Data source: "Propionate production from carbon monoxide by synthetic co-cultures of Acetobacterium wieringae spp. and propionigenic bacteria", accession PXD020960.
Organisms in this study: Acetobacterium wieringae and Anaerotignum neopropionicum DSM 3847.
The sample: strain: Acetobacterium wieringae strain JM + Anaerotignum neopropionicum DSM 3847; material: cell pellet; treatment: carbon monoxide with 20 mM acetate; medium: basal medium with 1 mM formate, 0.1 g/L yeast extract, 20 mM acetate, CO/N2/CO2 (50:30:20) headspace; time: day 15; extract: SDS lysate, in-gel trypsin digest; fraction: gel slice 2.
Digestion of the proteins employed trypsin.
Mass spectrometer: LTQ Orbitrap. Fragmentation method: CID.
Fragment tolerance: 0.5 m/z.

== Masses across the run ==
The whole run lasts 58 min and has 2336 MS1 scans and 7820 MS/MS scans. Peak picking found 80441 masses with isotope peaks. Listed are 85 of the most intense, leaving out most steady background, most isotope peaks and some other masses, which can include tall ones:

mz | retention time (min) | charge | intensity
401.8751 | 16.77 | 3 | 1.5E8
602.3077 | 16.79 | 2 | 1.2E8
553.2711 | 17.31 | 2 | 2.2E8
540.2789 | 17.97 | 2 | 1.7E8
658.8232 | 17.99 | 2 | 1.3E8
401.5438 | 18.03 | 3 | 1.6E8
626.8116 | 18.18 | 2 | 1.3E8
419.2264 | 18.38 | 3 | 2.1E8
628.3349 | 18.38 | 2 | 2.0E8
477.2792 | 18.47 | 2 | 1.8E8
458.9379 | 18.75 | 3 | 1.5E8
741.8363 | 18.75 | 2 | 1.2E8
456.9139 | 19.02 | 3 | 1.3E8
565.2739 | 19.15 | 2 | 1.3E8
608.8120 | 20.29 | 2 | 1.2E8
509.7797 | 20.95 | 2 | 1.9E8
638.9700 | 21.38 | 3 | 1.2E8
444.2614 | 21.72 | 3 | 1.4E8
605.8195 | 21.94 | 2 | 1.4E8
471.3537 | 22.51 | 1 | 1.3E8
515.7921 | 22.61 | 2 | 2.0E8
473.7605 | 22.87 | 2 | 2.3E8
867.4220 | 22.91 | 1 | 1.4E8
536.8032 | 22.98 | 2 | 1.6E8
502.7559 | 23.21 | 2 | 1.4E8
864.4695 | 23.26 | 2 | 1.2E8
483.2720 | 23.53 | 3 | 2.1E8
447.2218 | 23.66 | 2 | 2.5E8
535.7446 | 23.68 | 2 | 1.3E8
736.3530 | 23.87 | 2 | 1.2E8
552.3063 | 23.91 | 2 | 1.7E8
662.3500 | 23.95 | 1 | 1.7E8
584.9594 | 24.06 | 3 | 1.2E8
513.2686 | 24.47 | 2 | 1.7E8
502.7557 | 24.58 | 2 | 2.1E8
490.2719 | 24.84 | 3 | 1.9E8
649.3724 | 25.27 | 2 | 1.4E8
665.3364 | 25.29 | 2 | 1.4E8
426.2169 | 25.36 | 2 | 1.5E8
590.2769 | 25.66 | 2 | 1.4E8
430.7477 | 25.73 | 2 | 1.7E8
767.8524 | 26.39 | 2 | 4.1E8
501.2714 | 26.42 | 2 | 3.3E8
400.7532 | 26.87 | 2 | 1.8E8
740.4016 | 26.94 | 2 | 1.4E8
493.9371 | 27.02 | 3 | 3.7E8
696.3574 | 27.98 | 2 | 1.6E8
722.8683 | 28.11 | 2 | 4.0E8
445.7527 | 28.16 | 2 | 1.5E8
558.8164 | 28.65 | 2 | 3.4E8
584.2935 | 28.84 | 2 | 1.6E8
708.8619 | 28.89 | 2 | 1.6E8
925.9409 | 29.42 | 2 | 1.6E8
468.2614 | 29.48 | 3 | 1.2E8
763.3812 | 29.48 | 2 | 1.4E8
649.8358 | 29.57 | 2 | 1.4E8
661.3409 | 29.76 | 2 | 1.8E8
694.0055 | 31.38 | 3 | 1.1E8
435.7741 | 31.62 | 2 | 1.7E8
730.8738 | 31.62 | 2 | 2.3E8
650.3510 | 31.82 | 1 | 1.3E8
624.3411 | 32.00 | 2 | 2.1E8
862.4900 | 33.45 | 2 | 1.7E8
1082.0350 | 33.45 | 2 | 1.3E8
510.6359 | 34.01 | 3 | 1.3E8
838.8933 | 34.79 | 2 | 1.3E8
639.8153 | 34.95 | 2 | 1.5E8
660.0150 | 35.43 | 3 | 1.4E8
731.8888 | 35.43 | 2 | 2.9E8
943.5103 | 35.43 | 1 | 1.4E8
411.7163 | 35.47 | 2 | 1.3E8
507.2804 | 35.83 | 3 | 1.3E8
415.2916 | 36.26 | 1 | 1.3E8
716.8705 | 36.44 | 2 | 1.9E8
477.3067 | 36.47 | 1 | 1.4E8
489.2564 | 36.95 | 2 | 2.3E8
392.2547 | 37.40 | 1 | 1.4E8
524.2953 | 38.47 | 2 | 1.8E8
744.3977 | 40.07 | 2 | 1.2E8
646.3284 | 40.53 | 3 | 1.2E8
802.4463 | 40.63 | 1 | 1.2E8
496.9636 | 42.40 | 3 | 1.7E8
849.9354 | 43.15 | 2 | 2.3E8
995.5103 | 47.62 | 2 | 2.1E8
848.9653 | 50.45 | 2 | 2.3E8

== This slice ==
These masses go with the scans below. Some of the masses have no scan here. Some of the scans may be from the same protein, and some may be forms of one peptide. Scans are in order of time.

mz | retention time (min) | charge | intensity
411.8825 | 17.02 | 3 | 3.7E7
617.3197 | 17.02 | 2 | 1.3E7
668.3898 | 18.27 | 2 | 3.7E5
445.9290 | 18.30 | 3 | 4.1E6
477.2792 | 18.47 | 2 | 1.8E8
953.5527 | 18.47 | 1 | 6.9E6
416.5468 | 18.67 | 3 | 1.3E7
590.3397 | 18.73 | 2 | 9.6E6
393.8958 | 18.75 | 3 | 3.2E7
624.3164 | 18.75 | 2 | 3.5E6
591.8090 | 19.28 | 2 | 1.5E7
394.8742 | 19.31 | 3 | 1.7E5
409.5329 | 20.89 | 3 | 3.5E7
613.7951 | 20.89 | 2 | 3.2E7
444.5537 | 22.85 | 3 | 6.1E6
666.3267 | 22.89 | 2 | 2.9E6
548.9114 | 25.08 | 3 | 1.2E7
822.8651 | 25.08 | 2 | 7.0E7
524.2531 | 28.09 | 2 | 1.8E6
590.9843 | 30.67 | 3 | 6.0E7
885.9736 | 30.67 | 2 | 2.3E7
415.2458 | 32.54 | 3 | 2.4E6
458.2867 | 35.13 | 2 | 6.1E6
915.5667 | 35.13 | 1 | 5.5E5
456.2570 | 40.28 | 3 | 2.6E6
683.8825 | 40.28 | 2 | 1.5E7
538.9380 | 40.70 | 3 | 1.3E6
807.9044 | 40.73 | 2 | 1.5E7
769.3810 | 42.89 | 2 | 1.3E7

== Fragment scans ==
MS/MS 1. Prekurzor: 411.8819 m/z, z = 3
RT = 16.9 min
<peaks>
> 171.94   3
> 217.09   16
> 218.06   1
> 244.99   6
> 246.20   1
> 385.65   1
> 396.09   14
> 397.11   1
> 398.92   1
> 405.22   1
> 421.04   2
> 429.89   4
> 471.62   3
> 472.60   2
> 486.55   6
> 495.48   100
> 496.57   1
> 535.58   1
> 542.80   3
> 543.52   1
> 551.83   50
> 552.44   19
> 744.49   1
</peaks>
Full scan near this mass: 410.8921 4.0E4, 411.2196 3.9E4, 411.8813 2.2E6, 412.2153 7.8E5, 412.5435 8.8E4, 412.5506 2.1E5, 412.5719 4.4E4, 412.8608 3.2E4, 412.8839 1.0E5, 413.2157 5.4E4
Identified fragments: y7 744.49; y8++ 429.89; y9++ 495.48; y10++ 551.83; b2 244.99; y10-H2O++ 542.80; a2 217.09
Likeliest peptide: MLMNTGDKPVK - 99%

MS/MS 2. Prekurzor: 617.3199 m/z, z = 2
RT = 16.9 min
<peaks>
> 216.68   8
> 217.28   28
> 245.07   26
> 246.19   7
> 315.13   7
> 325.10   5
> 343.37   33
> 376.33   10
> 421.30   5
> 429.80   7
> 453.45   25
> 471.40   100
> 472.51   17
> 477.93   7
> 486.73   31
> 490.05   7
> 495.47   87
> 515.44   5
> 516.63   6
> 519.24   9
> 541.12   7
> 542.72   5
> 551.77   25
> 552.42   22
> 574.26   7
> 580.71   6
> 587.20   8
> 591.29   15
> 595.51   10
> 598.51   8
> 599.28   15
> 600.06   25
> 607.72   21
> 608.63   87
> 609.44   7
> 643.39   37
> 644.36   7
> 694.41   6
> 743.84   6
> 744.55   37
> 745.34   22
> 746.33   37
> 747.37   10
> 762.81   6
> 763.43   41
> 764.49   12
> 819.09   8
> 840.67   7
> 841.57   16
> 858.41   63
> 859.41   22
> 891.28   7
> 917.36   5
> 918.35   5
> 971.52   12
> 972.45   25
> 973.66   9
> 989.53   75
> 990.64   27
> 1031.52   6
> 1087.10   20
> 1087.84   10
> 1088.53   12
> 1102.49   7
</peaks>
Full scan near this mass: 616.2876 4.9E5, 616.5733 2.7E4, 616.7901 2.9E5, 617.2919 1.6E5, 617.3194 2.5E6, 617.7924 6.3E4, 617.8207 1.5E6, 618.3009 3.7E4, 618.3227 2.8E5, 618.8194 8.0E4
Same neutral mass as scan 1, in a different charge state and at about the same time. Shared peaks include scan 1's b2, y7, y8++, y9++ and y10++.
Identified fragments: y3 343.37; y4 471.40; y6 643.39; y7 744.55; y8 858.41; y8++ 429.80; y9 989.53; y9++ 495.47; y10 1102.49; y10++ 551.77; b2 245.07; b3 376.33; b4 490.05; b5 591.29; b7 763.43; b8 891.28; y4-H2O 453.45; y9-NH3 972.45; b5-NH3 574.26; b7-NH3 746.33; a2 217.28; b9-NH3 or y9-H2O 971.52; p-H2O++ 608.63; y4 iso1 472.51; y6 iso1 644.36; b7-NH3 iso1 747.37; b7 iso1 764.49; y8 iso1 859.41; y9 iso1 990.64
Likeliest peptide: MLMNTGDKPVK - 99%

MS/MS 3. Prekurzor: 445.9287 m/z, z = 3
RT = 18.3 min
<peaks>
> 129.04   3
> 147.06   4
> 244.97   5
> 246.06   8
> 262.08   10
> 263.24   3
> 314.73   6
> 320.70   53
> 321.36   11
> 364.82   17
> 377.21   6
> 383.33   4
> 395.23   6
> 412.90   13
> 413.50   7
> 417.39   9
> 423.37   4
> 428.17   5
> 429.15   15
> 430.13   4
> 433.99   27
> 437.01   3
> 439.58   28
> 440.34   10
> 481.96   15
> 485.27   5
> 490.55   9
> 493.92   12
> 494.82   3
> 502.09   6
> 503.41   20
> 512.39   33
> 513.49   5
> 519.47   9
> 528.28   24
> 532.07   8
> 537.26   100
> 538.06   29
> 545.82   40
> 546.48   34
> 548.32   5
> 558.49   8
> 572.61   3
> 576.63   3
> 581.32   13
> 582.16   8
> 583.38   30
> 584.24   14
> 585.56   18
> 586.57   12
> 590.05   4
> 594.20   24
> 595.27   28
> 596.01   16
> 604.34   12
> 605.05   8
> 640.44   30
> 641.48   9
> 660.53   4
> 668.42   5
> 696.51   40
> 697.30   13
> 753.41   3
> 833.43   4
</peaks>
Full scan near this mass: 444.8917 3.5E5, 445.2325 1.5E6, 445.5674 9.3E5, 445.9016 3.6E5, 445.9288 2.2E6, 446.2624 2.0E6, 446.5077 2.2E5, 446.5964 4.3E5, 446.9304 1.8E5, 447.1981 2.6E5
Identified fragments: y1 147.06; y4 503.41; y5 640.44; y5++ 320.70; y6 753.41; y6++ 377.21; y7++ 412.90; b3 383.33; b4 512.39; b5 583.38; b6 696.51; b7 833.43; b7++ 417.39; b8++ 481.96; b9++ 545.82; b10++ 595.27; y4-H2O 485.27; b4 iso1 513.49; b5 iso1 584.24; y5 iso1 641.48
Likeliest peptide: RIIEAIHEQVK - 99%

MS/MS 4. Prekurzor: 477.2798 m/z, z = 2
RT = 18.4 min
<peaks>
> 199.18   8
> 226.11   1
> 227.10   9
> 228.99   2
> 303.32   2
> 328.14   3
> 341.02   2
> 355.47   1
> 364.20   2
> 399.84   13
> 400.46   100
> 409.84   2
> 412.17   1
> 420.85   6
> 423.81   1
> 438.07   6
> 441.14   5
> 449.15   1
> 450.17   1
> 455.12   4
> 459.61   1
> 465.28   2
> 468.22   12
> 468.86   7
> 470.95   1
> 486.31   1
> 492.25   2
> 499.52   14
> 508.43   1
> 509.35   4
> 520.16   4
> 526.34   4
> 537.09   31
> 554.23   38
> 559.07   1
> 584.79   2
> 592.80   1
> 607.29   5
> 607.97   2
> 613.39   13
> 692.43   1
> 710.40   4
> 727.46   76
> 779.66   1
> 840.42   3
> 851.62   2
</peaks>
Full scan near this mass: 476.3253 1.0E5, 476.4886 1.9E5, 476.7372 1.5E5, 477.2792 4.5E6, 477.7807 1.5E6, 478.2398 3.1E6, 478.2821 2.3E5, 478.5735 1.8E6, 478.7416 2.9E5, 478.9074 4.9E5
Identified fragments: y3 303.32; y4 400.46; y5 499.52; y6 613.39; y7 727.46; y7++ 364.20; y8 840.42; y8++ 420.85; b2 227.10; b3 341.02; b4 455.12; b5 554.23; y7-NH3 710.40; b4-NH3 438.07; a2 199.18; a5 526.34; p-H2O++ 468.22
Likeliest peptide: ILNNVPGAR - 99%

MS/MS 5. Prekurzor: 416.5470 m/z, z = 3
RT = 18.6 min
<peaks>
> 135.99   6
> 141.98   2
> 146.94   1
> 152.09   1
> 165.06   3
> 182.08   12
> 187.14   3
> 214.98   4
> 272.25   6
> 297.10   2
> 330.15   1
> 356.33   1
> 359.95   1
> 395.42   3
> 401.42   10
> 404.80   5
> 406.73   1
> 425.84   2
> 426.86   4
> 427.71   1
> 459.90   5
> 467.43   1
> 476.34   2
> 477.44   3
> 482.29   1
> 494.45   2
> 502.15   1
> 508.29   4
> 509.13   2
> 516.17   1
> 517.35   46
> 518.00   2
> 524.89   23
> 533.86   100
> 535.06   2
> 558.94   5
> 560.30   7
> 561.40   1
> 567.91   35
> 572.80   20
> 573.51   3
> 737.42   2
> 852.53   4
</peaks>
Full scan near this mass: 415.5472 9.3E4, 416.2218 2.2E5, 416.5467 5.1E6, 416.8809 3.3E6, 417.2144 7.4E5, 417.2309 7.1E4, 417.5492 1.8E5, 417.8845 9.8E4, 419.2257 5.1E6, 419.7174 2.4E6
Identified fragments: y1 182.08; y8++ 459.90; y9++ 517.35; y10++ 567.91; b2 214.98; b8++ 425.84; b10++ 533.86; y9-H2O++ 508.29; y10-H2O++ 558.94; b10-H2O++ 524.89; a2 187.14; immonium Y 135.99
Likeliest peptide: LTDGKVHVTDY - 99%

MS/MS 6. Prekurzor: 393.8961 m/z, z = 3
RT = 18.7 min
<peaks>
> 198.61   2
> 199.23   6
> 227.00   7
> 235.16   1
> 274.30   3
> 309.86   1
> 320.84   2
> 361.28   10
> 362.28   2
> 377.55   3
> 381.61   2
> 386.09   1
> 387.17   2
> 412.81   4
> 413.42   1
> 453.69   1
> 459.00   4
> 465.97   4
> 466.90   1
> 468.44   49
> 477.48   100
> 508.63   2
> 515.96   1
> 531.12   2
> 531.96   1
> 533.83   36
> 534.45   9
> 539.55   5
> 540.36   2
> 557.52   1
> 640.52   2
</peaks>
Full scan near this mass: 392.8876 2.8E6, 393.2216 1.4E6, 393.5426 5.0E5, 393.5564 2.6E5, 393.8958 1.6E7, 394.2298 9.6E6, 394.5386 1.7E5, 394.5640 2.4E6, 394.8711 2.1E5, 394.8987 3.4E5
Against scan 3, this peptide measures about 156.10 Da lighter. The peaks in common include that scan's y6++ and y7++. Moved by the same mass: scan 3's b3 to 227.00 (b2 here).
Identified fragments: y6++ 377.55; y7++ 412.81; y8++ 477.48; y9++ 533.83; b2 227.00; b8-H2O++ 459.00; a2 199.23
Likeliest peptide: IIEAIHEQVK - 99%

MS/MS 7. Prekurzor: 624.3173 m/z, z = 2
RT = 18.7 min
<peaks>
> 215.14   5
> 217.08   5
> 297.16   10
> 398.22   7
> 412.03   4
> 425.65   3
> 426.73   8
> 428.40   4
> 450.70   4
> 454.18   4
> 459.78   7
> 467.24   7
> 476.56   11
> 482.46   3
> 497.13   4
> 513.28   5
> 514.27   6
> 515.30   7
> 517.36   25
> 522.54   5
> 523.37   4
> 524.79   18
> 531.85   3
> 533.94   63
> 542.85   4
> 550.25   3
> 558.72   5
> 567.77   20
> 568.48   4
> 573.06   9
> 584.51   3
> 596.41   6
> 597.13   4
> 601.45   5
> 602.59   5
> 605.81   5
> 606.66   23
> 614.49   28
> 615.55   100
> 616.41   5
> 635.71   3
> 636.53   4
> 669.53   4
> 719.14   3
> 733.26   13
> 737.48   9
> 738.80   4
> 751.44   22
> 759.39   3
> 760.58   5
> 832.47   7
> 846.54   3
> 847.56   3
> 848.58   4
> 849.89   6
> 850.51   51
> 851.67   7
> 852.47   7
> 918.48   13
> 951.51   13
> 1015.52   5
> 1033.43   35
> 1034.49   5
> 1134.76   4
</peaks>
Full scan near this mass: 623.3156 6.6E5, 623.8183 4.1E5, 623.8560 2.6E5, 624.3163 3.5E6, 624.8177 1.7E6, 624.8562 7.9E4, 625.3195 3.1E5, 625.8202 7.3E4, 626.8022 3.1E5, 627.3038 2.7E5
Same neutral mass as scan 5, at another charge and at about the same time. The peaks in common include that scan's b2, b10++, y8++, y9++ and y10++.
Identified fragments: y2 297.16; y3 398.22; y6 733.26; y8 918.48; y8++ 459.78; y9 1033.43; y9++ 517.36; y10++ 567.77; b2 215.14; b5 515.30; b6 614.49; b7 751.44; b8 850.51; b9 951.51; b9++ 476.56; b10++ 533.94; y9-H2O 1015.52; b6-H2O 596.41; b8-H2O 832.47; b10-H2O++ 524.79; p-H2O++ 615.55; b8 iso1 851.67; y9 iso1 1034.49
Likeliest peptide: LTDGKVHVTDY - 99%

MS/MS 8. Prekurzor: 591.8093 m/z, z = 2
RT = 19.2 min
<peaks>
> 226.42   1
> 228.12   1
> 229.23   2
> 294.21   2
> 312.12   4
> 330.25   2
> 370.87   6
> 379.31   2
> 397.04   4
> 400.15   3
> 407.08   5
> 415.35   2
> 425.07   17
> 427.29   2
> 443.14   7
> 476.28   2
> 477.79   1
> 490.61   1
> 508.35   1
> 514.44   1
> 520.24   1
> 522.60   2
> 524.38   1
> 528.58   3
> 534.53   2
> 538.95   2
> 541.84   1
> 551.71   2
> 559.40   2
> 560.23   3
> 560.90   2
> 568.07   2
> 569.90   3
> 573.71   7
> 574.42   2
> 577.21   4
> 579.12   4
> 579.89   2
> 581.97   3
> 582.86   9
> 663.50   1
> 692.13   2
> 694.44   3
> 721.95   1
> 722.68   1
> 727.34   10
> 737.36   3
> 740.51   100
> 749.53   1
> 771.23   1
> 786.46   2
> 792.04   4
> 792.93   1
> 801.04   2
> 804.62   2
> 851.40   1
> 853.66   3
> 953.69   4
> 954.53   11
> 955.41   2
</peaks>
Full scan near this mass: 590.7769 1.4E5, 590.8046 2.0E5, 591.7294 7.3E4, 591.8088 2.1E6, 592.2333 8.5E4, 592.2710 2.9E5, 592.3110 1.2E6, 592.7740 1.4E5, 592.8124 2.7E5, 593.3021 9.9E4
Identified fragments: y3 400.15; y6 740.51; y6++ 370.87; y7 853.66; y8 954.53; b2 229.23; b4 443.14; b3-H2O 312.12; b4-H2O 425.07; a4 415.35; p-H2O++ 582.86; y8 iso1 955.41
Likeliest peptide: EVTIPENPQR - 99%

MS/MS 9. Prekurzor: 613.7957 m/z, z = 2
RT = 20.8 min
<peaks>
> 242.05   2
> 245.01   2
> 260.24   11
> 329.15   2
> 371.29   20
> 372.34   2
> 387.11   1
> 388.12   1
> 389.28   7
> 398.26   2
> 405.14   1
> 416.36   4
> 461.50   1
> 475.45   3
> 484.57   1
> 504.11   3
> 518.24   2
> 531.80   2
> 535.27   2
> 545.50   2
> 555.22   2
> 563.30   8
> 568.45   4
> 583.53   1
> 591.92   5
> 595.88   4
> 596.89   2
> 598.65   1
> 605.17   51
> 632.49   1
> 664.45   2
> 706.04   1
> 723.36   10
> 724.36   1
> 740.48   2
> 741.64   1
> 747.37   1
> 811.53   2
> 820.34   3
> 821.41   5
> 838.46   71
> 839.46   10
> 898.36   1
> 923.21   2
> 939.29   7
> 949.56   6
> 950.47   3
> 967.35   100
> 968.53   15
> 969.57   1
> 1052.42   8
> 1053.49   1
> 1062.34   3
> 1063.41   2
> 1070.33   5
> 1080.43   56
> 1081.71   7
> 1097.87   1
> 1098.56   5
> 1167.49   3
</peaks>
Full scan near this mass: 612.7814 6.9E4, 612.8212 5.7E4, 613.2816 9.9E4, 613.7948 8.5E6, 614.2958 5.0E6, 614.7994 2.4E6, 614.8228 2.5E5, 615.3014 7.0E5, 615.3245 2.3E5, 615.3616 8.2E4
Identified fragments: y2 260.24; y3 389.28; y4 504.11; y9 1070.33; b4 416.36; b5 563.30; b6 723.36; b7 838.46; b8 967.35; b9 1080.43; y3-H2O 371.29; b4-H2O 398.26; b7-H2O 820.34; b7-NH3 821.41; b8-H2O 949.56; b9-H2O 1062.34; y9-H2O or a9 1052.42; p-H2O++ 605.17; b6 iso1 724.36; b7 iso1 839.46; b8 iso1 968.53
Likeliest peptide: RTASFC(+57.02)DELK - 99%

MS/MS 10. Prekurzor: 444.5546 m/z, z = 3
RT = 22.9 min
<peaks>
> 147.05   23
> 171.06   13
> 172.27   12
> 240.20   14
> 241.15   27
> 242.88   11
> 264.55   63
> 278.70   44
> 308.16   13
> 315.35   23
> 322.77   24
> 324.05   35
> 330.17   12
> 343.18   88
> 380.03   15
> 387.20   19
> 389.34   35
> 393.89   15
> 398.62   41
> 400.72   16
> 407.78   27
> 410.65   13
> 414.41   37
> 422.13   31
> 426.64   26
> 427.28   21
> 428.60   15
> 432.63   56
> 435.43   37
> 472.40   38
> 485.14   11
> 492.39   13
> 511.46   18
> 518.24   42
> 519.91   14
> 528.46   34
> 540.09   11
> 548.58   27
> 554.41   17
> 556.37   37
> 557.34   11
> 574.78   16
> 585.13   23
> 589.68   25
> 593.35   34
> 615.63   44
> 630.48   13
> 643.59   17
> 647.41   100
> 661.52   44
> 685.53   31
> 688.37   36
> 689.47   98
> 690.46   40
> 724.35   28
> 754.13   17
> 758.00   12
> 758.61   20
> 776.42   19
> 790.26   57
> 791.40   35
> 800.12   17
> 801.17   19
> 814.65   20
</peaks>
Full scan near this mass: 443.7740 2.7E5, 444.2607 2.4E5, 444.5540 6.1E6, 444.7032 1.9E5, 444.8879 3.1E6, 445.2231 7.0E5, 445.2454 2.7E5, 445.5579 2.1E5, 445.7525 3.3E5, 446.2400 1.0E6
Identified fragments: y1 147.05; y3 389.34; y4 518.24; y5 647.41; y5++ 324.05; y6 776.42; y10++ 585.13; b5 556.37; b5++ 278.70; b6 685.53; b6++ 343.18; b7++ 407.78; b8++ 472.40; b10++ 593.35; b9-H2O++ 519.91; b5 iso1 557.34
Likeliest peptide: YHAALEEELEK - 99%

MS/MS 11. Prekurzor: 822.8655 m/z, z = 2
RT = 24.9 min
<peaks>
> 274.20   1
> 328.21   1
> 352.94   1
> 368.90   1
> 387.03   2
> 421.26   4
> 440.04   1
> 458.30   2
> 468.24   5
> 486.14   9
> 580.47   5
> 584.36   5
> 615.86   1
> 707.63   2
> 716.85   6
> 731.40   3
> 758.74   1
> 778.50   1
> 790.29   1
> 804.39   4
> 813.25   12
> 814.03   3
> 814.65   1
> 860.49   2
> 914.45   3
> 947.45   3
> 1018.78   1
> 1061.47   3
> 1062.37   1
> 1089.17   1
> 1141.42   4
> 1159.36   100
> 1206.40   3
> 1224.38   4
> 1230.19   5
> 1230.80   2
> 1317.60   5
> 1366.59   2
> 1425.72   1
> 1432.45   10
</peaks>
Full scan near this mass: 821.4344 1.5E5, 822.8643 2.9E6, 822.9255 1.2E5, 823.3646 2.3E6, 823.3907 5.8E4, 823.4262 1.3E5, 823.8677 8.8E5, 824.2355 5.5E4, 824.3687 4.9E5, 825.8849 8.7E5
Identified fragments: y3 421.26; y4 584.36; y5 731.40; y7 947.45; y9 1159.36; y9++ 580.47; y11 1317.60; y12 1432.45; y12++ 716.85; b5 486.14; b9 914.45; b10 1061.47; b11 1224.38; y9-H2O 1141.42; b5-H2O 468.24; b11-H2O 1206.40; b12-H2O 1366.59; a5 458.30
Likeliest peptide: LVDSAPDSEFYC(+57.02)NK - 99%

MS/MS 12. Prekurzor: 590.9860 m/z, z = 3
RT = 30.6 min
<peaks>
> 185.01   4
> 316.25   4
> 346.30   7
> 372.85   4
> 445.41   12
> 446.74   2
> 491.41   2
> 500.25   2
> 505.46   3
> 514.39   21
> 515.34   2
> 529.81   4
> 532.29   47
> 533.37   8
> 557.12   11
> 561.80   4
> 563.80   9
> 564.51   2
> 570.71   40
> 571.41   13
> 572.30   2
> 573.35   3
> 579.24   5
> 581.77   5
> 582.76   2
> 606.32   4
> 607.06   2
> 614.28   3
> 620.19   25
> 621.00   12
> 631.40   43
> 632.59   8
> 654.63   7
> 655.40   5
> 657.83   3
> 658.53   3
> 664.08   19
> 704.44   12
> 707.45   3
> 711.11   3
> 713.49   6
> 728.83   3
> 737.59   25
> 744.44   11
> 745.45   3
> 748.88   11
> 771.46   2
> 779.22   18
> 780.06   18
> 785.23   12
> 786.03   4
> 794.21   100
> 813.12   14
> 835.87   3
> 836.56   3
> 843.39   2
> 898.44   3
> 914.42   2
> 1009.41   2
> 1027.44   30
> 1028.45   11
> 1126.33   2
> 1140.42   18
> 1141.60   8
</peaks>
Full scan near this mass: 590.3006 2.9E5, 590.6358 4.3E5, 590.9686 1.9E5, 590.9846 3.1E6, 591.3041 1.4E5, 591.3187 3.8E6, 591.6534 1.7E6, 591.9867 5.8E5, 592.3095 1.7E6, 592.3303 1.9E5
Identified fragments: y3 346.30; y5 532.29; y6 631.40; y6++ 316.25; y7 744.44; y7++ 372.85; y13++ 737.59; y14++ 794.21; b2 185.01; b8 898.44; b9 1027.44; b9++ 514.39; b10 1140.42; b10++ 570.71; b11++ 620.19; b13++ 713.49; b14++ 748.88; b15++ 813.12; b9-H2O 1009.41; b13-H2O++ 704.44; y4 or b4 445.41; y12++ or b12++ 664.08; y5 iso1 533.37; y6 iso1 632.59; y7 iso1 745.45; b9 iso1 1028.45; b10 iso1 1141.60
Likeliest peptide: AILFNHDSEIVSVAQK - 99%

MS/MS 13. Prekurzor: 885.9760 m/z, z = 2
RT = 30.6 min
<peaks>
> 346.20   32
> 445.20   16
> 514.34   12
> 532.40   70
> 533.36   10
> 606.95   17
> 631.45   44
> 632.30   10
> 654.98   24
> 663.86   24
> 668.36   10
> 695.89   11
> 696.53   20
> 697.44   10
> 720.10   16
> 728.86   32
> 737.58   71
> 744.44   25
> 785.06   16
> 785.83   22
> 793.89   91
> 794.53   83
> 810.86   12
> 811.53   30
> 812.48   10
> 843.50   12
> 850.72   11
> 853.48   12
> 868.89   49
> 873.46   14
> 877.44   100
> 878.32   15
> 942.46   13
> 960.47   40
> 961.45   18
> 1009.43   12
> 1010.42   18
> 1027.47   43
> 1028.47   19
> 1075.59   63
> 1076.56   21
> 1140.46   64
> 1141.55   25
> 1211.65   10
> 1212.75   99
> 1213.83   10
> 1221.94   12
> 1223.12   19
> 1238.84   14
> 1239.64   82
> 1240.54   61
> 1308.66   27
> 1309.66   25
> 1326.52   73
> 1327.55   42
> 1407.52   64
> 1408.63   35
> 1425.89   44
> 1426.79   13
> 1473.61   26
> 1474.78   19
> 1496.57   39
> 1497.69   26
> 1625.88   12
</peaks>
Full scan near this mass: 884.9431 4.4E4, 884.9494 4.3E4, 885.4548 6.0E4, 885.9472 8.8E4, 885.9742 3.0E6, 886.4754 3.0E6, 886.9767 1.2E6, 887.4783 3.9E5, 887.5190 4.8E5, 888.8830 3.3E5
Same neutral mass as scan 12, at another charge and at about the same time. The peaks in common include that scan's b9, b10, y3, y5, y6, y7, y13++ and y14++.
Identified fragments: y3 346.20; y5 532.40; y6 631.45; y7 744.44; y8 873.46; y9 960.47; y10 1075.59; y11 1212.75; y11++ 606.95; y12 1326.52; y13 1473.61; y13++ 737.58; y14++ 793.89; y15++ 850.72; b6 696.53; b7 811.53; b9 1027.47; b10 1140.46; b11 1239.64; b13 1425.89; b14 1496.57; y9-H2O 942.46; y14-H2O++ 785.06; b9-H2O 1009.43; b9-NH3 1010.42; a6 668.36; a11 1211.65; y4 or b4 445.20; y5-H2O or b9++ 514.34; y12-H2O++ or b12-H2O++ 654.98; y12++ or b12++ 663.86; b12-H2O or y12-H2O 1308.66; y5 iso1 533.36; y6 iso1 632.30; b6 iso1 697.44; b7 iso1 812.48; y9 iso1 961.45; b9 iso1 1028.47; y10 iso1 1076.56; b10 iso1 1141.55; y11 iso1 1213.83; b11 iso1 1240.54; y12 iso1 1327.55; b13 iso1 1426.79; y13 iso1 1474.78; b14 iso1 1497.69
Likeliest peptide: AILFNHDSEIVSVAQK - 99%

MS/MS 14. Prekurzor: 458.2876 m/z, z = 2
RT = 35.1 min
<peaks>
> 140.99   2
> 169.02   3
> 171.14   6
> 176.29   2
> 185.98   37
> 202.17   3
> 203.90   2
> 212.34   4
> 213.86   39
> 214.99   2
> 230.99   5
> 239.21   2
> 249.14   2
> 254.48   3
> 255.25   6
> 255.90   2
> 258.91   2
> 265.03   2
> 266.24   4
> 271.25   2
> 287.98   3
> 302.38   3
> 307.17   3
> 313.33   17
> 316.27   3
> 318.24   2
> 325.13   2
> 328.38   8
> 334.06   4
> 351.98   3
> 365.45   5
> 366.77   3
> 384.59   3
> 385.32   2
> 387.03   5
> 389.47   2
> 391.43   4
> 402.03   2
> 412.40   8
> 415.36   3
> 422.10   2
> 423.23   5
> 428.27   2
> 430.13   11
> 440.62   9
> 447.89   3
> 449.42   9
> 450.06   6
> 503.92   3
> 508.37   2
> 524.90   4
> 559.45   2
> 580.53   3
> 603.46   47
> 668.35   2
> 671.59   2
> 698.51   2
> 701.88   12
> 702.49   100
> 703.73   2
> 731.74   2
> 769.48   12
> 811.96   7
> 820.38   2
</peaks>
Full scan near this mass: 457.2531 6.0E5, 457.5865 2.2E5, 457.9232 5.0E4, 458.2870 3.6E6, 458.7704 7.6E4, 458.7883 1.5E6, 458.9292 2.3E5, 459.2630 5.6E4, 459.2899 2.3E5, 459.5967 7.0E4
Identified fragments: y3 391.43; y5 603.46; y6 702.49; b2 213.86; b3 313.33; b4 412.40; b7 769.48; b5-NH3 508.37; a2 185.98; p-H2O++ 449.42
Likeliest peptide: NVVVLPFK - 95%

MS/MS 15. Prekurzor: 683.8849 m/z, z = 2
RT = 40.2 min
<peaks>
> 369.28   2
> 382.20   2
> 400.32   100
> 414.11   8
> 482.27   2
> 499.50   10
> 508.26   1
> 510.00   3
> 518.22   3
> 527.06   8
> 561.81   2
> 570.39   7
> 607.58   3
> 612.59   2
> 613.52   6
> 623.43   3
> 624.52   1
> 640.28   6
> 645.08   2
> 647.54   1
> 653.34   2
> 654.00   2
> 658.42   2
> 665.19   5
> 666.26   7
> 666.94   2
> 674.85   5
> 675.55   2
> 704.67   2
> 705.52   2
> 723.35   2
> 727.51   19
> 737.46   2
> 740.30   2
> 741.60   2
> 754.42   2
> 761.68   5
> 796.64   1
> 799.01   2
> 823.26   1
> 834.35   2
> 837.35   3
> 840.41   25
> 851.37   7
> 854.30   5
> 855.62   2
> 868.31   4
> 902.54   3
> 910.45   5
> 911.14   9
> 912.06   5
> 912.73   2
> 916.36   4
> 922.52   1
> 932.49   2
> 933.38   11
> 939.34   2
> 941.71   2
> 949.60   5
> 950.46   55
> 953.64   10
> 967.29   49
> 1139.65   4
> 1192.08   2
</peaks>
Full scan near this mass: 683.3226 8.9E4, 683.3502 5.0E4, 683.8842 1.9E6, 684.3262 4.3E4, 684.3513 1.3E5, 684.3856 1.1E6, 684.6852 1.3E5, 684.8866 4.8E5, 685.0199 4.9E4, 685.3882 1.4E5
Compared with scan 4, the neutral mass is about 413.21 Da heavier. Recurring here: scan 4's y4, y5, y6, y7 and y8. Moved by the same mass, divided by the ion's charge: scan 4's b2 to 640.28 (b5 here), b4 to 868.31 (b7 here), b5 to 967.29 (b8 here), y7++ to 570.39 (y10++ here).
Identified fragments: y4 400.32; y5 499.50; y6 613.52; y7 727.51; y8 840.41; y9 953.64; y10 1139.65; y10++ 570.39; b3 414.11; b4 527.06; b5 640.28; b7 868.31; b8 967.29; y4-H2O 382.20; b5-NH3 623.43; b6-NH3 737.46; b7-NH3 851.37; b8-H2O 949.60; b8-NH3 950.46; p-H2O++ 674.85; b5-NH3 iso1 624.52
Likeliest peptide: INWILNNVPGAR - 99%

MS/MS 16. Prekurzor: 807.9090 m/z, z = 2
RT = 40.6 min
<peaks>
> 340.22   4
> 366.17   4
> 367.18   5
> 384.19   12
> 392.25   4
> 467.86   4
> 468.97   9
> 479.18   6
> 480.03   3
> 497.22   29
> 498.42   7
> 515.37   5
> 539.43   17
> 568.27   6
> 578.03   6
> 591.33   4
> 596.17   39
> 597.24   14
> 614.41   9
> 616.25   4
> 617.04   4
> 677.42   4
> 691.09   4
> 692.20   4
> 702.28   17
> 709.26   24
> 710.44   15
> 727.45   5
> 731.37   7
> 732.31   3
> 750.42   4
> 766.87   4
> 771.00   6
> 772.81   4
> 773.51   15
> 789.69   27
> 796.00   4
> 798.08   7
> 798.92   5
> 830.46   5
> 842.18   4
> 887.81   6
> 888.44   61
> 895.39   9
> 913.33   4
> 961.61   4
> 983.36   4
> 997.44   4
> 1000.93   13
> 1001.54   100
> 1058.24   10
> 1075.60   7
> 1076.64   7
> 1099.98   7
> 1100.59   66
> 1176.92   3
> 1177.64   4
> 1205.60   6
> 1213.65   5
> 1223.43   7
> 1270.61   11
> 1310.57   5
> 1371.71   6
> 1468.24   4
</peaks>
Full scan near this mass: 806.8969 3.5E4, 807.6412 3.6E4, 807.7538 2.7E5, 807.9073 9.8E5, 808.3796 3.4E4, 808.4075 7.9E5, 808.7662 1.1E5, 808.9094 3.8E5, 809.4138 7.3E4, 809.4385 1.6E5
Identified fragments: y4 392.25; y5 539.43; y6 702.28; y7 773.51; y8 888.44; y9 1001.54; y10 1100.59; y11 1213.65; y12 1270.61; y13 1371.71; b5 515.37; b6 614.41; b7 727.45; b9 913.33; b11 1223.43; b12 1310.57; b4-H2O 384.19; b5-H2O 497.22; b6-H2O 596.17; b7-H2O 709.26; b9-H2O 895.39; b11-H2O 1205.60
Likeliest peptide: ENTGLVIDAYFSGTK - 99%

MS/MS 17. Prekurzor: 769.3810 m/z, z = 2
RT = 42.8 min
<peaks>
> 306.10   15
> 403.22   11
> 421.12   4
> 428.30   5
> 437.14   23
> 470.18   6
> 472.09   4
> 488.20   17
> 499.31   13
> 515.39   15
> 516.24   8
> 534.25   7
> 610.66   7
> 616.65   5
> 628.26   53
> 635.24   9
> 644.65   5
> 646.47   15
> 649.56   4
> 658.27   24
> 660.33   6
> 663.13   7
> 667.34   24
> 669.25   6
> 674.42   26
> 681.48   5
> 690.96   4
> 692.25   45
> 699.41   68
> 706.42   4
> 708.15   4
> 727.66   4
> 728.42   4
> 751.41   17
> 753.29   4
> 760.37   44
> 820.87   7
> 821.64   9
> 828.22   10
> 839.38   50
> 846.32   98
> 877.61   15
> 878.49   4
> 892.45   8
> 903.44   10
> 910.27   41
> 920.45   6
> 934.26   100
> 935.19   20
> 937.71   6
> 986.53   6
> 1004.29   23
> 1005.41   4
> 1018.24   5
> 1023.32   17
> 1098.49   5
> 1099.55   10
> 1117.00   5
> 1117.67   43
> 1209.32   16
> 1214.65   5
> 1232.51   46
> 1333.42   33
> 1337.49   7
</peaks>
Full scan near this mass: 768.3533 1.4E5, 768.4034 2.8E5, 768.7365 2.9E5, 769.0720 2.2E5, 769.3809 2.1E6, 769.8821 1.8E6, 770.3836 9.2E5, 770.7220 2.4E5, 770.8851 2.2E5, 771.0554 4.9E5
Identified fragments: y2 306.10; y3 421.12; y4 534.25; y5 635.24; y6 692.25; y7 839.38; y8 910.27; y9 1023.32; y11 1209.32; y12 1337.49; y12++ 669.25; b5 515.39; b6 628.26; b7 699.41; b8 846.32; b9 903.44; b10 1004.29; b11 1117.67; b12 1232.51; b13 1333.42; b13++ 667.34; y3-H2O 403.22; y8-H2O 892.45; b8-H2O 828.22; b10-H2O 986.53; b11-H2O 1099.55; b12-H2O 1214.65; p-H2O++ 760.37
Likeliest peptide: AEKGELAFGTIDTW - 99%

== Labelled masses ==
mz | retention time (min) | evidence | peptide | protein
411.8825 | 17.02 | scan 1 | MLMNTGDKPVK | glpK
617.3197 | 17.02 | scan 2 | MLMNTGDKPVK | glpK
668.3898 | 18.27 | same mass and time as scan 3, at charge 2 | RIIEAIHEQVK | Uncharacterized protein (A0A1F2PK20)
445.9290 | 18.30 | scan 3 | RIIEAIHEQVK | Uncharacterized protein (A0A1F2PK20)
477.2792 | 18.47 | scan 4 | ILNNVPGAR | glpK
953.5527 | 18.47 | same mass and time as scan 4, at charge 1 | ILNNVPGAR | glpK
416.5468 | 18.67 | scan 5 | LTDGKVHVTDY | glpK
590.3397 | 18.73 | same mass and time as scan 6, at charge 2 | IIEAIHEQVK | Uncharacterized protein (A0A1F2PK20)
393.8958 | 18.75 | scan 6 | IIEAIHEQVK | Uncharacterized protein (A0A1F2PK20)
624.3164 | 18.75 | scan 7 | LTDGKVHVTDY | glpK
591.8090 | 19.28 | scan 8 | EVTIPENPQR | ABC transporter substrate-binding protein (A0A5D0WLT4)
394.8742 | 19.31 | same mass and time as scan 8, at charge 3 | EVTIPENPQR | ABC transporter substrate-binding protein (A0A5D0WLT4)
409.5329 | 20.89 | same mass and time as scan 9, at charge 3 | RTASFC(+57.02)DELK | glpK
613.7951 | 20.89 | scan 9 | RTASFC(+57.02)DELK | glpK
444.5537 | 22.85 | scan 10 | YHAALEEELEK | ABC transporter substrate-binding protein (A0A5D0WLT4)
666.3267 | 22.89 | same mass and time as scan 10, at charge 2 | YHAALEEELEK | ABC transporter substrate-binding protein (A0A5D0WLT4)
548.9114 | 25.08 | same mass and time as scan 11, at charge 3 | LVDSAPDSEFYC(+57.02)NK | glpK
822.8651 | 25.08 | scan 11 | LVDSAPDSEFYC(+57.02)NK | glpK
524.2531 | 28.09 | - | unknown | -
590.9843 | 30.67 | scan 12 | AILFNHDSEIVSVAQK | glpK
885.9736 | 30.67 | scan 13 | AILFNHDSEIVSVAQK | glpK
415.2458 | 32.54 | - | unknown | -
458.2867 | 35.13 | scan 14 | NVVVLPFK | ABC transporter substrate-binding protein (A0A5D0WLT4)
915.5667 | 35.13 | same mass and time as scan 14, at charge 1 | NVVVLPFK | ABC transporter substrate-binding protein (A0A5D0WLT4)
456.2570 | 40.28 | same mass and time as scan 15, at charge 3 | INWILNNVPGAR | glpK
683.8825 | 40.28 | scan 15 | INWILNNVPGAR | glpK
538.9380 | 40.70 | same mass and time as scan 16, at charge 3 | ENTGLVIDAYFSGTK | glpK
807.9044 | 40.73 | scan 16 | ENTGLVIDAYFSGTK | glpK
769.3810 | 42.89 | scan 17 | AEKGELAFGTIDTW | glpK

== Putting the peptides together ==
- Scans 1, 2, 4, 5, 7, 9, 11, 12, 13, 15, 16 and 17: 9 peptides of Glycerol kinase (glpK, A0A5D0WH57, Acetobacterium wieringae). These scans cover residues 17-32, 106-115, 125-151, 154-167, 172-182, 267-277 and 318-331 of its 496 residues.
- Scans 3 and 6: 2 peptides of Uncharacterized protein (ACWI_08280, A0A1F2PK20, Acetobacterium wieringae). These scans cover residues 5-15 of its 85 residues.
- Scans 8, 10 and 14: 3 peptides of ABC transporter substrate-binding protein (FXB42_10660, A0A5D0WLT4, Acetobacterium wieringae). These scans cover residues 88-97, 160-170 and 325-332 of its 356 residues.